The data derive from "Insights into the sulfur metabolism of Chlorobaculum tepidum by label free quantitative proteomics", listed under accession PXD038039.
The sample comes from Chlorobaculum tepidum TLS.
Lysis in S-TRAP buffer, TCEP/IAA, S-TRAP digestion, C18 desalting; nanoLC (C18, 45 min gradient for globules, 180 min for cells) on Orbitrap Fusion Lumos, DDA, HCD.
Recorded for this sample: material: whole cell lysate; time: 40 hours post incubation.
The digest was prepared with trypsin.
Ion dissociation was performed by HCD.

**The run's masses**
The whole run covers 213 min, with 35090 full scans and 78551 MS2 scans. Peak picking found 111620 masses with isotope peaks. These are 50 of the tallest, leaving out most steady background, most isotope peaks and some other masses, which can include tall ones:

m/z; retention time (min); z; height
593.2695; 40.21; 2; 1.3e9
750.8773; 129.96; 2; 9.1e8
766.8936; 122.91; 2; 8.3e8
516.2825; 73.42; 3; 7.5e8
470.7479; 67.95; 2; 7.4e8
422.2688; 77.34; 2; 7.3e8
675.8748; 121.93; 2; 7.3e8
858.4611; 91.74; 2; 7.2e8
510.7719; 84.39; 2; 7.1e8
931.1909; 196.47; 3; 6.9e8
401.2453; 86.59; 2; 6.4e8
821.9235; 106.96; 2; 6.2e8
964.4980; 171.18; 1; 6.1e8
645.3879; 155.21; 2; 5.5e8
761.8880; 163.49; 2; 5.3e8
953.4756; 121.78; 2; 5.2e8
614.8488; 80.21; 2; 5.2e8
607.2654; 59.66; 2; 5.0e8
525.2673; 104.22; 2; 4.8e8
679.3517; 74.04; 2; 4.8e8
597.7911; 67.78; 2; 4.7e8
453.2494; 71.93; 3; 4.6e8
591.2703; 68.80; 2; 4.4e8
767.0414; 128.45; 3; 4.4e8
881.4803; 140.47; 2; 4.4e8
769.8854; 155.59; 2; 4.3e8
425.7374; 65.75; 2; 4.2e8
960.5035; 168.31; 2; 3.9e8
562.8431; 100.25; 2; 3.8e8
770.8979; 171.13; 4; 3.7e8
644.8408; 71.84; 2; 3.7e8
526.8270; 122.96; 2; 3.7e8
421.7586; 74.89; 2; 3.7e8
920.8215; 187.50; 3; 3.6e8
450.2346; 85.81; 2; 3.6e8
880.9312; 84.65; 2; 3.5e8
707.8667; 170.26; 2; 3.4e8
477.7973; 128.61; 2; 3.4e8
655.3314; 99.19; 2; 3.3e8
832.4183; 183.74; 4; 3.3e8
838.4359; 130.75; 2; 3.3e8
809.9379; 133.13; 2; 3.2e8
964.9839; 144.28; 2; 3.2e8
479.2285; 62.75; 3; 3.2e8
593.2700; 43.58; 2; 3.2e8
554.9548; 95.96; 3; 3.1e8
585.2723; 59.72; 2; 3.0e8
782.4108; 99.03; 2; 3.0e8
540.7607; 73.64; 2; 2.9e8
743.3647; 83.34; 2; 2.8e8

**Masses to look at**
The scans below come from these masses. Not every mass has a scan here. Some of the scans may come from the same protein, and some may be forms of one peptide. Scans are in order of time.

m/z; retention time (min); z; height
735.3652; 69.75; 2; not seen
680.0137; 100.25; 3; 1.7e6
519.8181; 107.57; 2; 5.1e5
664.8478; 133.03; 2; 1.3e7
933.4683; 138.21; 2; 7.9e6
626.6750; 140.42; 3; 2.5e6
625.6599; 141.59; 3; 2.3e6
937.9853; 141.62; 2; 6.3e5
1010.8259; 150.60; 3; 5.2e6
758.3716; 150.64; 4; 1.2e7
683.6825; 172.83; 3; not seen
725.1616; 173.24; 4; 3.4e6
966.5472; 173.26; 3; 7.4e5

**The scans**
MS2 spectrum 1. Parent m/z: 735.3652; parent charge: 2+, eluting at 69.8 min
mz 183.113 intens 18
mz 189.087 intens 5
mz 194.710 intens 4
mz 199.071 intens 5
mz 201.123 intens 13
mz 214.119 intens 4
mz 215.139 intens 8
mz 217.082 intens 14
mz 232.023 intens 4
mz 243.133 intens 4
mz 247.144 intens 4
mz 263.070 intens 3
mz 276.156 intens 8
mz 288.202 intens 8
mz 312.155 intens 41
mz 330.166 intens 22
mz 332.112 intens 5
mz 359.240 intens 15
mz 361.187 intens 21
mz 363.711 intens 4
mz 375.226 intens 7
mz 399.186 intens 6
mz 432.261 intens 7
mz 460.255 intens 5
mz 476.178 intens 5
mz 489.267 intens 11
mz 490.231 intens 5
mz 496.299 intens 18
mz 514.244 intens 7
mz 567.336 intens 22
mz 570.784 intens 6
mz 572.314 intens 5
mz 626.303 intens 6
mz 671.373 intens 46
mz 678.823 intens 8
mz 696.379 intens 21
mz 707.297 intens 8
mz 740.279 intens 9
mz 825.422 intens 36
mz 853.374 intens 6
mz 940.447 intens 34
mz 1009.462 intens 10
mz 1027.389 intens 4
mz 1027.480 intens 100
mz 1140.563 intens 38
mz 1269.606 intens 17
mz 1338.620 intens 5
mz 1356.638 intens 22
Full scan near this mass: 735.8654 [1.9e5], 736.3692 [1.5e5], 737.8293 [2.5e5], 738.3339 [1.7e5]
Sequence: ISELSDEEAHAIR
Estimated confidence: 99%
Also possible: -
Protein: Small ribosomal subunit protein uS13 (rpsM, Q8KAJ5)
Marked peaks:
m/z 183.11: b_2-H2O
m/z 189.09: int SE-CO
m/z 199.07: int SE-H2O
m/z 201.12: b_2
m/z 215.14: int EL-CO
m/z 217.08: int SE
m/z 243.13: int EL
m/z 288.20: y_2
m/z 312.16: b_3-H2O
m/z 330.17: b_3
m/z 332.11: int SDE
m/z 359.24: y_3
m/z 496.30: y_4
m/z 514.24: y_9^2
m/z 567.34: y_5
m/z 570.78: y_10^2
m/z 626.30: y_11-H2O^2
m/z 678.82: y_12^2
m/z 696.38: y_6
m/z 825.42: y_7
m/z 940.45: y_8
m/z 1009.46: y_9-H2O
m/z 1027.48: y_9
m/z 1140.56: y_10
m/z 1269.61: y_11
m/z 1338.62: y_12-H2O
m/z 1356.64: y_12

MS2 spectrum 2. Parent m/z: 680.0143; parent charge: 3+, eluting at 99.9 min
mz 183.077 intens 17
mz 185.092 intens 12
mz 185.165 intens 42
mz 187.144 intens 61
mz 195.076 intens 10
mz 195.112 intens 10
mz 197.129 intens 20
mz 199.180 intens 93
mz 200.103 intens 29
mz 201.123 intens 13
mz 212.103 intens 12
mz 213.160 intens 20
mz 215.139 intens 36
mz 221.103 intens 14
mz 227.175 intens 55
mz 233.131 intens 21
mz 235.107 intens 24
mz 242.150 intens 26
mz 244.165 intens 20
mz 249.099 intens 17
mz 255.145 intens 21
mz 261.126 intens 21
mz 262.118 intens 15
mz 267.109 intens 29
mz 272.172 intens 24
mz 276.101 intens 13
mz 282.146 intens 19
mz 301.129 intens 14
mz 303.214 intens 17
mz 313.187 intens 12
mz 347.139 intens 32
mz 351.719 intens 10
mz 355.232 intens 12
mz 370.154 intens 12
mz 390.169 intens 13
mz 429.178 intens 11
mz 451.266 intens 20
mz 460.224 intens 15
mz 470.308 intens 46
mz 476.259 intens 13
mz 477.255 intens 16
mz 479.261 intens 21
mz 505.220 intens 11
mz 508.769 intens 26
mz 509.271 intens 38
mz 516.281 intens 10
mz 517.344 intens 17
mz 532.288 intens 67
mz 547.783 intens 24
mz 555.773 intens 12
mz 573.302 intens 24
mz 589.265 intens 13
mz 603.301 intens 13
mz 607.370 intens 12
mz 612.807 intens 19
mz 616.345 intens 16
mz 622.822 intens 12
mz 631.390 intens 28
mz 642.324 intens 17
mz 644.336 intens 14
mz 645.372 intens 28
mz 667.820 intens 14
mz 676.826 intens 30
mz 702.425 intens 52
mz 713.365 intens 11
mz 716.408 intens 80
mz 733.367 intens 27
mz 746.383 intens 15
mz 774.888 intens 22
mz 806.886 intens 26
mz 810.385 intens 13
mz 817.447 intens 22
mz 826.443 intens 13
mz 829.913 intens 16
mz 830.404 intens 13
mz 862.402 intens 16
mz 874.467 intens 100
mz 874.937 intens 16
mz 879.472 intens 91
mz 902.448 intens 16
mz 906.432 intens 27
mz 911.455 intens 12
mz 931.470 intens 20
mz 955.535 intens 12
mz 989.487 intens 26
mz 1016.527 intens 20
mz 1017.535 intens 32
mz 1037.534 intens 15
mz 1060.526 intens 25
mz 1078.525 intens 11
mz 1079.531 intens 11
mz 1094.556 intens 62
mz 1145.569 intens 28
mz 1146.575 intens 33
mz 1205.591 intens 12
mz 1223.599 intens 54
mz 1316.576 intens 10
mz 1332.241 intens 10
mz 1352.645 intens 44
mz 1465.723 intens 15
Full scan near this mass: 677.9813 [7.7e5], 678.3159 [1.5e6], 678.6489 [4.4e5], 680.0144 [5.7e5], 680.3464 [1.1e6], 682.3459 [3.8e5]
Sequence: LLAQM[+15.9949]IEEGYGDANTIKR
Estimated confidence: 99%
Also possible: -
Protein: Aconitate hydratase B (acn, Q8KEY9)
Marked peaks:
m/z 199.18: a_2
m/z 227.18: b_2
m/z 303.21: y_2
m/z 313.19: int LAQ
m/z 347.14: int AQM[+15.9949]
m/z 351.72: y_6^2
m/z 390.17: int M[+15.9949]IE
m/z 460.22: int LAQM[+15.9949]
m/z 517.34: y_4
m/z 547.78: y_10^2
m/z 573.30: b_5
m/z 603.30: y_11-H2O^2
m/z 631.39: y_5
m/z 667.82: y_12-H2O^2
m/z 676.83: y_12^2
m/z 702.43: y_6
m/z 733.37: y_13^2
m/z 774.89: y_14-CH4SO^2
m/z 806.89: y_14^2
m/z 817.45: y_7
m/z 862.40: y_15-NH3^2
m/z 874.47: y_8
m/z 906.43: y_16^2
m/z 1037.53: y_9
m/z 1094.56: y_10
m/z 1205.59: y_11-H2O
m/z 1223.60: y_11
m/z 1352.65: y_12
m/z 1465.72: y_13

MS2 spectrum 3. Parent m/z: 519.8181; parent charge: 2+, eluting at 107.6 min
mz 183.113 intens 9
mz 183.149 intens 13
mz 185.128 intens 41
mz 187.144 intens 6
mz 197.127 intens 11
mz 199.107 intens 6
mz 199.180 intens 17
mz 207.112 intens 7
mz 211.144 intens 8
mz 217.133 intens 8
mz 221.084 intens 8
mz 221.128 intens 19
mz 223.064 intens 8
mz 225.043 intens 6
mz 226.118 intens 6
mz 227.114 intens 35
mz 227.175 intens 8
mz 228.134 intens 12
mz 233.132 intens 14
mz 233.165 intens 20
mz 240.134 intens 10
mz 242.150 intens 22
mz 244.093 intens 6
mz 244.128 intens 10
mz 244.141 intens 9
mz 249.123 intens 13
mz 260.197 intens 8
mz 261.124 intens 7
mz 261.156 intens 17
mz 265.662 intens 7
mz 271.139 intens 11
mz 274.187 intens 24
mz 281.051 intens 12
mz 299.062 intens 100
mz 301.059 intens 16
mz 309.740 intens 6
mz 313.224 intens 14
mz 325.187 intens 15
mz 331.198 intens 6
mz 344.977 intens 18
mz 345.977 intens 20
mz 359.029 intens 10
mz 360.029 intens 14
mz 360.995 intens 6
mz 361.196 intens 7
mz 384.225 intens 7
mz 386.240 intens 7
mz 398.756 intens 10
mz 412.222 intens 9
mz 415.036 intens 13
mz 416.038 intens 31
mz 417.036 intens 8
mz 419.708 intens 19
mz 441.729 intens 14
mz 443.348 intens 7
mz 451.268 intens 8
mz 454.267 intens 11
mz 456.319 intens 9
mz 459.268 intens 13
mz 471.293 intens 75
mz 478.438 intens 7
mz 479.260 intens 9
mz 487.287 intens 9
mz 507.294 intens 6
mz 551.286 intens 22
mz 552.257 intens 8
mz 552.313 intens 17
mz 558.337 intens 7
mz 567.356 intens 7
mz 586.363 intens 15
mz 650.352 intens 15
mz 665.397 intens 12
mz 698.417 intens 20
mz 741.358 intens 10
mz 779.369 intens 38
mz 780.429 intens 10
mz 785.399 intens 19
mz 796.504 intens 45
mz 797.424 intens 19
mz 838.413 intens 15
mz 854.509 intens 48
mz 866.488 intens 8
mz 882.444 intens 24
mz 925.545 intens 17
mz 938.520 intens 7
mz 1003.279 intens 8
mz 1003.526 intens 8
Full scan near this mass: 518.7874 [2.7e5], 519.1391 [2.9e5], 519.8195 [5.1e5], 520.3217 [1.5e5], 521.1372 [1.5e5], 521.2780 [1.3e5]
Sequence: LAGVNLPLNK
Estimated confidence: 99%
Also possible: -
Protein: Small ribosomal subunit protein uS13 (rpsM, Q8KAJ5)
Marked peaks:
m/z 185.13: b_2
m/z 228.13: int AGV
m/z 242.15: b_3
m/z 244.13: y_2-NH3
m/z 261.16: y_2
m/z 271.14: int GVN
m/z 325.19: int NLP
m/z 384.23: int GVNL
m/z 454.27: y_4-NH3
m/z 471.29: y_4
m/z 665.40: b_7
m/z 698.42: y_6
m/z 854.51: y_8
m/z 925.55: y_9

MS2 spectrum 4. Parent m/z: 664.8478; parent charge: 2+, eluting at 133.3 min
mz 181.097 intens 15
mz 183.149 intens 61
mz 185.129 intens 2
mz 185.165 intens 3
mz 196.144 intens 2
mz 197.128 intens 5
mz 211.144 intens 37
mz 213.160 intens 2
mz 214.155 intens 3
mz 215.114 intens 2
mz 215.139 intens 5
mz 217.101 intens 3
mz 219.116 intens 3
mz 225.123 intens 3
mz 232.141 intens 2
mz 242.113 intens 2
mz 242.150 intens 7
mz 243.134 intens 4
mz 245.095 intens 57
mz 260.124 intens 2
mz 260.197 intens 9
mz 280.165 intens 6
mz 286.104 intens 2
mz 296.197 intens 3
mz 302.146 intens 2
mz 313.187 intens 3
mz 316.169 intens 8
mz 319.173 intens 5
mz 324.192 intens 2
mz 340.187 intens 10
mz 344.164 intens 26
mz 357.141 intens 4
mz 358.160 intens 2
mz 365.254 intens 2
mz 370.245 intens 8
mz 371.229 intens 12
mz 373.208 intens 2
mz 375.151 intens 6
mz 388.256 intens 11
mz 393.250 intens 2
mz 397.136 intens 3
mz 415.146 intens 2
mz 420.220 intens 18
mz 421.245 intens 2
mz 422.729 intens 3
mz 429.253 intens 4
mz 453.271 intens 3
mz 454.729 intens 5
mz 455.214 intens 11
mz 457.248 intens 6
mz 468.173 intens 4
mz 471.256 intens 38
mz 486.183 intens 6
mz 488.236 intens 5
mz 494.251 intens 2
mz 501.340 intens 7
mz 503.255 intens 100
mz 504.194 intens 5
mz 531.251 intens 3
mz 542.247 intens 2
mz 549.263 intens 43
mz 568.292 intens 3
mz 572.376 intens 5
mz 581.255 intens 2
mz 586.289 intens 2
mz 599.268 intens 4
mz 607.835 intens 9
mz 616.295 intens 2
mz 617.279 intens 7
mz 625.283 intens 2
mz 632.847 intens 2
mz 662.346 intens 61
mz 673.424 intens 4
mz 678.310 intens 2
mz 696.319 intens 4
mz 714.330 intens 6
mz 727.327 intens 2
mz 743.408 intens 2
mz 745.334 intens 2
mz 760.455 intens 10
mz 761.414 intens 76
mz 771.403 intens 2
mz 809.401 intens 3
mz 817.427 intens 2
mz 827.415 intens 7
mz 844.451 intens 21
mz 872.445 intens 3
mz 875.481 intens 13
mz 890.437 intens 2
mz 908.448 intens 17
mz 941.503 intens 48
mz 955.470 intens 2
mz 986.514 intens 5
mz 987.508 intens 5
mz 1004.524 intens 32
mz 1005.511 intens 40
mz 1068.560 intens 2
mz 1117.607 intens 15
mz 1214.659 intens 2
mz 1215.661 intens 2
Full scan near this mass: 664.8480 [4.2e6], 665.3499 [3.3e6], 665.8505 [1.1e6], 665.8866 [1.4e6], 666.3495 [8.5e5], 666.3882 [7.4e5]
Sequence: NLNEAQENKLR
Estimated confidence: 80%
Also possible: -
Protein: Cyclopropane-fatty-acyl-phospholipid synthase (cfa2, Q8KB29), if the peptide is right
Marked peaks:
m/z 542.25: b_5
m/z 607.84: y_10^2
m/z 987.51: y_8
m/z 1214.66: y_10
m/z 1215.66: y_10 iso1

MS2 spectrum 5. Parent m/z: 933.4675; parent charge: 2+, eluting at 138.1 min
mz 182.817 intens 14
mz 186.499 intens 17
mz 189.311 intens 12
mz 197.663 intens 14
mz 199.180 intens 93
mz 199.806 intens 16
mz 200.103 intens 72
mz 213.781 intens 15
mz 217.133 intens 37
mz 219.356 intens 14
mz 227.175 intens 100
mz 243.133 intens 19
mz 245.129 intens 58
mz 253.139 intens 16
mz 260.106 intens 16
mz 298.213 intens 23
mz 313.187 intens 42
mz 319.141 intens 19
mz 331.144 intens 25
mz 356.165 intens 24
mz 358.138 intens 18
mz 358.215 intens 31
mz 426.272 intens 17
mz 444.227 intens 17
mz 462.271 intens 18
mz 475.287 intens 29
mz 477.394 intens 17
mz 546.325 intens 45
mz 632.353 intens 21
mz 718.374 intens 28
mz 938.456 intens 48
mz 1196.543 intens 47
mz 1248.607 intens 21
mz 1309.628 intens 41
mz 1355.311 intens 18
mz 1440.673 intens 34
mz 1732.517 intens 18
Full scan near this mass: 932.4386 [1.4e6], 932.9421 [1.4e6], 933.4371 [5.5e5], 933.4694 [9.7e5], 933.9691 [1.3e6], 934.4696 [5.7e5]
Sequence: LLAQMIEEGYGDANTIK
Estimated confidence: 99%
Also possible: -
Protein: Aconitate hydratase B (acn, Q8KEY9)
Marked peaks:
m/z 199.18: a_2
m/z 200.10: int AQ
m/z 227.18: b_2
m/z 243.13: int IE
m/z 260.11: int QM
m/z 298.21: b_3
m/z 313.19: int LAQ
m/z 331.14: int AQM
m/z 358.14: int GDAN
m/z 426.27: b_4
m/z 444.23: int LAQM
m/z 475.29: y_4
m/z 546.33: y_5
m/z 718.37: y_7
m/z 938.46: y_9
m/z 1196.54: y_11
m/z 1309.63: y_12
m/z 1440.67: y_13

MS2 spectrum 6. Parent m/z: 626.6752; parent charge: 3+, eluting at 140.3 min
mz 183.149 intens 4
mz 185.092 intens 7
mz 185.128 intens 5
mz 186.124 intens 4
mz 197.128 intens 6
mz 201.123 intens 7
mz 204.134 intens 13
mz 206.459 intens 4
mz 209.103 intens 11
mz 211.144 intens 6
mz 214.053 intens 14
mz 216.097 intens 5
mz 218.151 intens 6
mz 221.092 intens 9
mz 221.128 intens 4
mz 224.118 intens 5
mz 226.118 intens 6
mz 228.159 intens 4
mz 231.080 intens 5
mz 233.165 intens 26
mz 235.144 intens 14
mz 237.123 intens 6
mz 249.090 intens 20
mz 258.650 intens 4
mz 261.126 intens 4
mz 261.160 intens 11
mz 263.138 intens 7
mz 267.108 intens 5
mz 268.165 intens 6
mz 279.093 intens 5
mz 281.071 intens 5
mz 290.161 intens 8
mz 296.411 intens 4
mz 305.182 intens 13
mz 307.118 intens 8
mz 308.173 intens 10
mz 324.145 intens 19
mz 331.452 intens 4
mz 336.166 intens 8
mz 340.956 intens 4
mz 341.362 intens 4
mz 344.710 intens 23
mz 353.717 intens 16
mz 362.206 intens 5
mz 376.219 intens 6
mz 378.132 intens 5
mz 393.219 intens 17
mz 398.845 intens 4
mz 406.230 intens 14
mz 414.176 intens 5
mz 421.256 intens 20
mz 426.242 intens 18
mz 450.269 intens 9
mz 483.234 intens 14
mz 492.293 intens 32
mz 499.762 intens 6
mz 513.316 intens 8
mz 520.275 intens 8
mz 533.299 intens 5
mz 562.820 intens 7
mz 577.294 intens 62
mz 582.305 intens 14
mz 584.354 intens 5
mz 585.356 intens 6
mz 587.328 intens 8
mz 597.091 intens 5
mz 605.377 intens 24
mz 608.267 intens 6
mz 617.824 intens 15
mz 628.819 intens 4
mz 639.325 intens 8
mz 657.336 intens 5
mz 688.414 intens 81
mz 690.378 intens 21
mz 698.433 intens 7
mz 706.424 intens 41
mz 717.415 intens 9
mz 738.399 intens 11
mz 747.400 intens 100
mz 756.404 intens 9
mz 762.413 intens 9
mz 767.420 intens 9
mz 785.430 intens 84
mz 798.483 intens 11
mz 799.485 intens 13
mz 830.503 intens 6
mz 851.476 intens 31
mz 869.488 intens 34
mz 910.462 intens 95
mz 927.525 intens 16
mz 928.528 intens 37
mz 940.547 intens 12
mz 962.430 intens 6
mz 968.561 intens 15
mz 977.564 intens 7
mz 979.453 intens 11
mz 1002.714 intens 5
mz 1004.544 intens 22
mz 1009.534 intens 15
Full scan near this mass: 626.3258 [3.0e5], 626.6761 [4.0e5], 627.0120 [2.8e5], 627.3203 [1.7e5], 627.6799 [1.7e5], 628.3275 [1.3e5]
Sequence: HAVIALTYVYGIGNTSAK
Estimated confidence: 99%
Also possible: -
Protein: Small ribosomal subunit protein uS13 (rpsM, Q8KAJ5)
Marked peaks:
m/z 185.13: int IA
m/z 201.12: y_2-NH3
m/z 209.10: b_2
m/z 216.10: int NT
m/z 218.15: y_2
m/z 221.09: int YG
m/z 235.14: int YV-CO
m/z 263.14: int YV
m/z 290.16: b_3-H2O
m/z 305.18: y_3
m/z 308.17: b_3
m/z 344.71: b_7-H2O^2
m/z 353.72: b_7^2
m/z 406.23: y_4
m/z 421.26: b_4
m/z 426.24: b_8-H2O^2
m/z 492.29: b_5
m/z 520.28: y_5
m/z 577.29: y_6
m/z 605.38: b_6
m/z 688.41: b_7-H2O
m/z 690.38: y_7
m/z 706.42: b_7
m/z 747.40: y_8
m/z 851.48: b_8-H2O
m/z 869.49: b_8
m/z 910.46: y_9
m/z 968.56: b_9
m/z 1009.53: y_10
Looks chimeric with: LFTM[+15.9949]LGENGIPTHFVGK, charge 3, m/z 626.33; its peaks: y_2 204.13, b_2 261.16, b_3 362.21, y_4 450.27, y_5 587.33, y_7 785.43, b_9 979.45

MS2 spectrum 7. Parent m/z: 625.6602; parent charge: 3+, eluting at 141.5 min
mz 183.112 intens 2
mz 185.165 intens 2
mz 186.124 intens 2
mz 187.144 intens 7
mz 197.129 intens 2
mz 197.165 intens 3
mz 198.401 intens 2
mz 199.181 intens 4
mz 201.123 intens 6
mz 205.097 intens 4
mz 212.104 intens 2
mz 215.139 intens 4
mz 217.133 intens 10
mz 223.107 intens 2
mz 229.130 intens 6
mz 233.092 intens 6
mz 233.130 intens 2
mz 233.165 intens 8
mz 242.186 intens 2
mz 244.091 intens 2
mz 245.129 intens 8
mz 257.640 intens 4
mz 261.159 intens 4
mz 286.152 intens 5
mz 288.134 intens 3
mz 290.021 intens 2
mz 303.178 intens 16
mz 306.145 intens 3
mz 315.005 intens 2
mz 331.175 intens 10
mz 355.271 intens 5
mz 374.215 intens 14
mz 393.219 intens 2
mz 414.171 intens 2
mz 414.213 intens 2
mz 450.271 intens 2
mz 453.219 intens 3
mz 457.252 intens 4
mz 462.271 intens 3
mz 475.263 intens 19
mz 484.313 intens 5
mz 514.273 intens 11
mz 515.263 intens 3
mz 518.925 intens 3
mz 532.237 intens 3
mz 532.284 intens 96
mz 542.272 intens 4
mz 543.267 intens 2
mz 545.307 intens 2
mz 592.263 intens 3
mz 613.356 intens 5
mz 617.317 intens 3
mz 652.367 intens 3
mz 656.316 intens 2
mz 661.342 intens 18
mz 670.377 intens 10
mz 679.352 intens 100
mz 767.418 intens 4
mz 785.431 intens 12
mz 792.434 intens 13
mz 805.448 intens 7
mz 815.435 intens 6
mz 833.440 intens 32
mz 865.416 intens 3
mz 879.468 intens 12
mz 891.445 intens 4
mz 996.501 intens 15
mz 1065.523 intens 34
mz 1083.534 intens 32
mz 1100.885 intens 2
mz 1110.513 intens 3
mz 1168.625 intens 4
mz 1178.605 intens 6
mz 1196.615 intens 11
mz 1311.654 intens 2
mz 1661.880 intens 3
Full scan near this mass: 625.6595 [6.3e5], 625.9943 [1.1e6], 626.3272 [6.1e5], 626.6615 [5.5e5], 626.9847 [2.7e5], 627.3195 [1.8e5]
Sequence: KLIEEGYYSIFGTAGAR
Estimated confidence: 99%
Also possible: -
Protein: Aconitate hydratase B (acn, Q8KEY9)
Marked peaks:
m/z 183.11: int SI-H2O
m/z 201.12: int SI
m/z 205.10: int FG
m/z 229.13: y_2-NH3
m/z 233.17: int IF-CO
m/z 242.19: b_2
m/z 257.64: y_6-H2O^2
m/z 261.16: int IF
m/z 286.15: y_3-NH3
m/z 288.13: int FGT-H2O
m/z 303.18: y_3
m/z 306.15: int FGT
m/z 331.18: y_7-H2O^2
m/z 355.27: b_3
m/z 374.22: y_4
m/z 457.25: y_5-H2O
m/z 475.26: y_5
m/z 484.31: b_4
m/z 514.27: y_6-H2O
m/z 532.28: y_6
m/z 542.27: b_9^2
m/z 613.36: b_5
m/z 652.37: b_6-H2O
m/z 661.34: y_7-H2O
m/z 670.38: b_6
m/z 679.35: y_7
m/z 792.43: y_8
m/z 805.45: a_7
m/z 815.44: b_7-H2O
m/z 833.44: b_7
m/z 865.42: y_16-NH3^2
m/z 879.47: y_9
m/z 996.50: b_8
m/z 1065.52: b_9-H2O
m/z 1083.53: b_9
m/z 1168.63: a_10
m/z 1178.61: b_10-H2O
m/z 1196.62: b_10

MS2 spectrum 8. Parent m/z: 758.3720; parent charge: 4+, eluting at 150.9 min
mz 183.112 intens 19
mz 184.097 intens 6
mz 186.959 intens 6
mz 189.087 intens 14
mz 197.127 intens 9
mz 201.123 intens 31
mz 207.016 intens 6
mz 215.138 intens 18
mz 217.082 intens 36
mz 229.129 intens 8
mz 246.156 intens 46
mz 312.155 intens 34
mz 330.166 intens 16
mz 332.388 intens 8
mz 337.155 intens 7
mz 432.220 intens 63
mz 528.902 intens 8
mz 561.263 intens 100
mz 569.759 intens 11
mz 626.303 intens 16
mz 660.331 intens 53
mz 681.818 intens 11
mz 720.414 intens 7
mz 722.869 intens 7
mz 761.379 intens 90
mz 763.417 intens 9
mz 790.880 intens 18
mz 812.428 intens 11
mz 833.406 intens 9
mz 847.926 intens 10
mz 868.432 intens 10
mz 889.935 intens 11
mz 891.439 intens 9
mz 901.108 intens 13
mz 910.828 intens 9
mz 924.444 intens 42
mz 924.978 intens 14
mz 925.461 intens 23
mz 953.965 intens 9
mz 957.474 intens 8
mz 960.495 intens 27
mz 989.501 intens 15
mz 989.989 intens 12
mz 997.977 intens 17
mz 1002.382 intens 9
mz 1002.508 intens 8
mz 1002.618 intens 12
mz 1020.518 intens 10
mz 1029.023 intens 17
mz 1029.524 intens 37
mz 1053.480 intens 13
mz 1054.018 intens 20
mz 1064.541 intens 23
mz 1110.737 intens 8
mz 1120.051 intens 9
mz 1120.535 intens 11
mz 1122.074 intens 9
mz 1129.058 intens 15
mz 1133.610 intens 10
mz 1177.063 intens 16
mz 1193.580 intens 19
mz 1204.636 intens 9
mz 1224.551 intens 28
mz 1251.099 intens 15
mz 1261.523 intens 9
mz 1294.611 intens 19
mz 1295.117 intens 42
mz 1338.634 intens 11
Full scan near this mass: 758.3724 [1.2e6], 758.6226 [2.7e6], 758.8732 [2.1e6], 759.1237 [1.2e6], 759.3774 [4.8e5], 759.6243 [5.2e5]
Compared with scan 1, the neutral mass is about 1560.74 Da heavier. The peaks in common include scan 1's b_2 and b_3. Shifted by that mass, divided by the ion's charge: that scan's y_9^2 to 1294.61 (y_23^2 here).
Sequence: ISELSDEEAHAIREIIGNEYTVEGEAR
Estimated confidence: 99%
Also possible: -
Protein: Small ribosomal subunit protein uS13 (rpsM, Q8KAJ5)
Marked peaks:
m/z 183.11: b_2-H2O
m/z 189.09: int SE-CO
m/z 201.12: b_2
m/z 217.08: int SE
m/z 229.13: y_2-NH3
m/z 246.16: y_2
m/z 312.16: b_3-H2O
m/z 330.17: b_3
m/z 432.22: y_4
m/z 561.26: y_5
m/z 660.33: y_6
m/z 761.38: y_7
m/z 790.88: b_14^2
m/z 868.43: y_15^2
m/z 901.11: y_24^3
m/z 924.44: y_8
m/z 924.98: y_16^2
m/z 960.50: y_17^2
m/z 989.50: b_18^2
m/z 1020.52: y_18-NH3^2
m/z 1029.02: y_18^2
m/z 1029.52: y_18^2 iso1
m/z 1053.48: y_9
m/z 1054.02: b_19^2
m/z 1064.54: y_19^2
m/z 1120.05: y_20-H2O^2
m/z 1129.06: y_20^2
m/z 1177.06: b_21-H2O^2
m/z 1193.58: y_21^2
m/z 1224.55: y_11
m/z 1251.10: y_22^2
m/z 1294.61: y_23^2
m/z 1295.12: y_23^2 iso1

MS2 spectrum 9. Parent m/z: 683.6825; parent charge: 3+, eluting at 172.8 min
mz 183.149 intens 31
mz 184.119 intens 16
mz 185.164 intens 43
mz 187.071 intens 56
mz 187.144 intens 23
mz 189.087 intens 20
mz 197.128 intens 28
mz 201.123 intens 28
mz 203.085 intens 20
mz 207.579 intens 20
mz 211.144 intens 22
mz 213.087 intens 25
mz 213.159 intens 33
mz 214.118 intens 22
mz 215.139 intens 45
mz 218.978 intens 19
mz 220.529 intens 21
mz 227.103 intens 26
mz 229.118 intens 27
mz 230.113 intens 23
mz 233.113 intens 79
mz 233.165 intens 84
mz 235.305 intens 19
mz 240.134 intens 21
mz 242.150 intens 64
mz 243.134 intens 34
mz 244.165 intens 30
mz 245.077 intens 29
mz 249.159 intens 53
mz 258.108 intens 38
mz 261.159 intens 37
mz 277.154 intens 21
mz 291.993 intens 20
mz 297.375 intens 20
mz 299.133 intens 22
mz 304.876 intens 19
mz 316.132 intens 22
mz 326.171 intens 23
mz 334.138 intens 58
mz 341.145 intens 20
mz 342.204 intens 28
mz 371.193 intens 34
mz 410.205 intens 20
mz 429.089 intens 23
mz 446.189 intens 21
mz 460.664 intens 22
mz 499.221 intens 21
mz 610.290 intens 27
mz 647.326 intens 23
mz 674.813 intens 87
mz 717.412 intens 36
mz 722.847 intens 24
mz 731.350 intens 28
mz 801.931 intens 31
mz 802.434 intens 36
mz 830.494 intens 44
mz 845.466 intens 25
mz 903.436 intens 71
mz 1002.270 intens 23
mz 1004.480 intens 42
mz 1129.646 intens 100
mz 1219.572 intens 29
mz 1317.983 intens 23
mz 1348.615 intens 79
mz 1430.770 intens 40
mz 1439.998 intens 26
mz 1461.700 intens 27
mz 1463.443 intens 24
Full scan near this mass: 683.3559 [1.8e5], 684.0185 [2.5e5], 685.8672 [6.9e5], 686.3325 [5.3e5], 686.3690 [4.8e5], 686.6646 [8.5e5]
Sequence: YLNFHEVTSQELQLLVD at M+1
Estimated confidence: 90%
Also possible: -
Protein: Aconitate hydratase B (acn, Q8KEY9)
Marked peaks:
m/z 233.11: y_2
m/z 249.16: a_2
m/z 277.15: b_2
m/z 371.19: int QEL
m/z 446.19: int TSQE
m/z 610.29: b_10^2
m/z 674.81: b_11^2
m/z 722.85: b_12-NH3^2
m/z 731.35: b_12^2
m/z 903.44: b_7
m/z 1004.48: b_8
m/z 1219.57: b_10
m/z 1348.62: b_11
m/z 1461.70: b_12

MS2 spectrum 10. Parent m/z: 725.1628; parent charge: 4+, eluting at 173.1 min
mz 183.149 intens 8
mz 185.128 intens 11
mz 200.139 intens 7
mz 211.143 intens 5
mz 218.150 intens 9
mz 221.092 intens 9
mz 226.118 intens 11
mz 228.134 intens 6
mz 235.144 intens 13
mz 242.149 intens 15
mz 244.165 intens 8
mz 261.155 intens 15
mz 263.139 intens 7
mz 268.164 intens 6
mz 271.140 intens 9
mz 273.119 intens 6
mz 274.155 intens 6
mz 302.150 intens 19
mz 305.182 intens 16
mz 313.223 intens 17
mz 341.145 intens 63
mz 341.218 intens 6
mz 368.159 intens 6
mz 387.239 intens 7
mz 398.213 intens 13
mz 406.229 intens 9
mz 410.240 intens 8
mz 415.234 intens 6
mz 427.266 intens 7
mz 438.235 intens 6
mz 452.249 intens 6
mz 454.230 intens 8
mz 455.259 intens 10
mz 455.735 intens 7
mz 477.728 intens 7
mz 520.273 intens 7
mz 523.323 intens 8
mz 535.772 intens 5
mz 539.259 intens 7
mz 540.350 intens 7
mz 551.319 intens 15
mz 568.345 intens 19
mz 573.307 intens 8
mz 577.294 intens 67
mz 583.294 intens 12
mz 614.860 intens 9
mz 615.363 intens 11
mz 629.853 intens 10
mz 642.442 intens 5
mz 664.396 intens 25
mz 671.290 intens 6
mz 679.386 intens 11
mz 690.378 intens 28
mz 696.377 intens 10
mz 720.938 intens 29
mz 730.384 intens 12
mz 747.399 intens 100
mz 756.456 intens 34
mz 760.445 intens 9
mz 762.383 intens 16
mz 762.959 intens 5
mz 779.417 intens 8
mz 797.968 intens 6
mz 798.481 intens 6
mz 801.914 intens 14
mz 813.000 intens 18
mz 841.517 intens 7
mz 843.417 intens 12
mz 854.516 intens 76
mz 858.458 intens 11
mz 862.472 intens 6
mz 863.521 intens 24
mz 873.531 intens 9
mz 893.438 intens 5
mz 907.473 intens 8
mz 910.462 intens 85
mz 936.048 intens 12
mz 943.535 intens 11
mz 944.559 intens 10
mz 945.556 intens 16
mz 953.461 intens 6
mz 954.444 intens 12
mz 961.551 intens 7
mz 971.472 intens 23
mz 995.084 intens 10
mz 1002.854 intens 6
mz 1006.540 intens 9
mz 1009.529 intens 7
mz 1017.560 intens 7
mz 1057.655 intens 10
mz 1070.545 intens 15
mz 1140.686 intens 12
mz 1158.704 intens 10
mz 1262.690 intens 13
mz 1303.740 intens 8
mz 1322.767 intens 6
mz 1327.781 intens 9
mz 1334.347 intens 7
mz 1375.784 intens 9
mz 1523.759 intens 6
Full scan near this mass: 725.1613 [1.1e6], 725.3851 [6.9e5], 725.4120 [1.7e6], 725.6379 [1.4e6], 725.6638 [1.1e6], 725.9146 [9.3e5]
Relative to scan 6, the neutral mass is about 1019.62 Da heavier. Recurring here: scan 6's y_3, y_4, y_5, y_6, y_7, y_8, y_9 and y_10. Moved by the same mass, divided by the ion's charge: that scan's b_3 to 1327.78 (b_13 here), b_7^2 to 863.52 (b_17^2 here).
Sequence: LAGVNLPLNKHAVIALTYVYGIGNTSAK
Estimated confidence: 99%
Also possible: -
Protein: Small ribosomal subunit protein uS13 (rpsM, Q8KAJ5)
Marked peaks:
m/z 185.13: b_2
m/z 200.14: y_2-H2O
m/z 218.15: y_2
m/z 221.09: int YG
m/z 228.13: int NL
m/z 235.14: int YV-CO
m/z 242.15: b_3
m/z 263.14: int YV
m/z 271.14: int GVN
m/z 273.12: int GNT
m/z 305.18: y_3
m/z 313.22: a_4
m/z 341.22: b_4
m/z 406.23: y_4
m/z 410.24: b_12^3
m/z 427.27: a_5
m/z 438.24: b_5-NH3
m/z 455.26: b_5
m/z 455.74: y_9^2
m/z 520.27: y_5
m/z 540.35: a_6
m/z 551.32: b_6-NH3
m/z 568.35: b_6
m/z 577.29: y_6
m/z 614.86: b_12^2
m/z 615.36: b_12^2 iso1
m/z 664.40: b_13^2
m/z 690.38: y_7
m/z 720.94: b_14^2
m/z 747.40: y_8
m/z 756.46: b_15^2
m/z 813.00: b_16^2
m/z 854.52: b_17-H2O^2
m/z 862.47: y_17-NH3^2
m/z 863.52: b_17^2
m/z 893.44: y_9-NH3
m/z 910.46: y_9
m/z 936.05: b_18-H2O^2
m/z 1009.53: y_10
m/z 1327.78: b_13
Looks chimeric with: IPGFPIVLHGASSVPQDLVQM[+15.9949]INAHGGK, charge 4, m/z 725.39; its peaks: b_2 211.14, y_3 261.16, b_3 268.16, y_4 398.21, b_4 415.23, y_6 583.29, y_7 696.38, y_8 843.42, y_9 971.47, y_10 1070.55, y_14 1523.76

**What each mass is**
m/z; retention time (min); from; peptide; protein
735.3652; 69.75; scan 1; ISELSDEEAHAIR; rpsM
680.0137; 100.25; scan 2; LLAQM[+15.9949]IEEGYGDANTIKR; acn
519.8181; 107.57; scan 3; LAGVNLPLNK; rpsM
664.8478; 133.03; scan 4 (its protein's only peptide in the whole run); NLNEAQENKLR (uncertain); cfa2, if the peptide is right (rests on one peptide)
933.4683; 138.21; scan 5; LLAQMIEEGYGDANTIK; acn
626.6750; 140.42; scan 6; HAVIALTYVYGIGNTSAK; rpsM
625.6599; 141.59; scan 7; KLIEEGYYSIFGTAGAR; acn
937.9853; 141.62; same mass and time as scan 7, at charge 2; KLIEEGYYSIFGTAGAR; acn
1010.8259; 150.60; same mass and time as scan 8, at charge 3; ISELSDEEAHAIREIIGNEYTVEGEAR; rpsM
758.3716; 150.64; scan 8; ISELSDEEAHAIREIIGNEYTVEGEAR; rpsM
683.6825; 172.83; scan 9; YLNFHEVTSQELQLLVD at M+1; acn
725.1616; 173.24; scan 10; LAGVNLPLNKHAVIALTYVYGIGNTSAK; rpsM
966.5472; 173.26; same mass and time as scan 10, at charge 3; LAGVNLPLNKHAVIALTYVYGIGNTSAK; rpsM

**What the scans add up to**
- Scans 1, 3, 6, 8 and 10: 5 peptides of Small ribosomal subunit protein uS13 (rpsM, Q8KAJ5). These scans cover residues 3-30 and 44-70 of its 125 residues.
- Scans 2, 5, 7 and 9: 4 peptides of Aconitate hydratase B (acn, Q8KEY9). These scans cover residues 617-634, 742-758 and 838-854 of its 854 residues.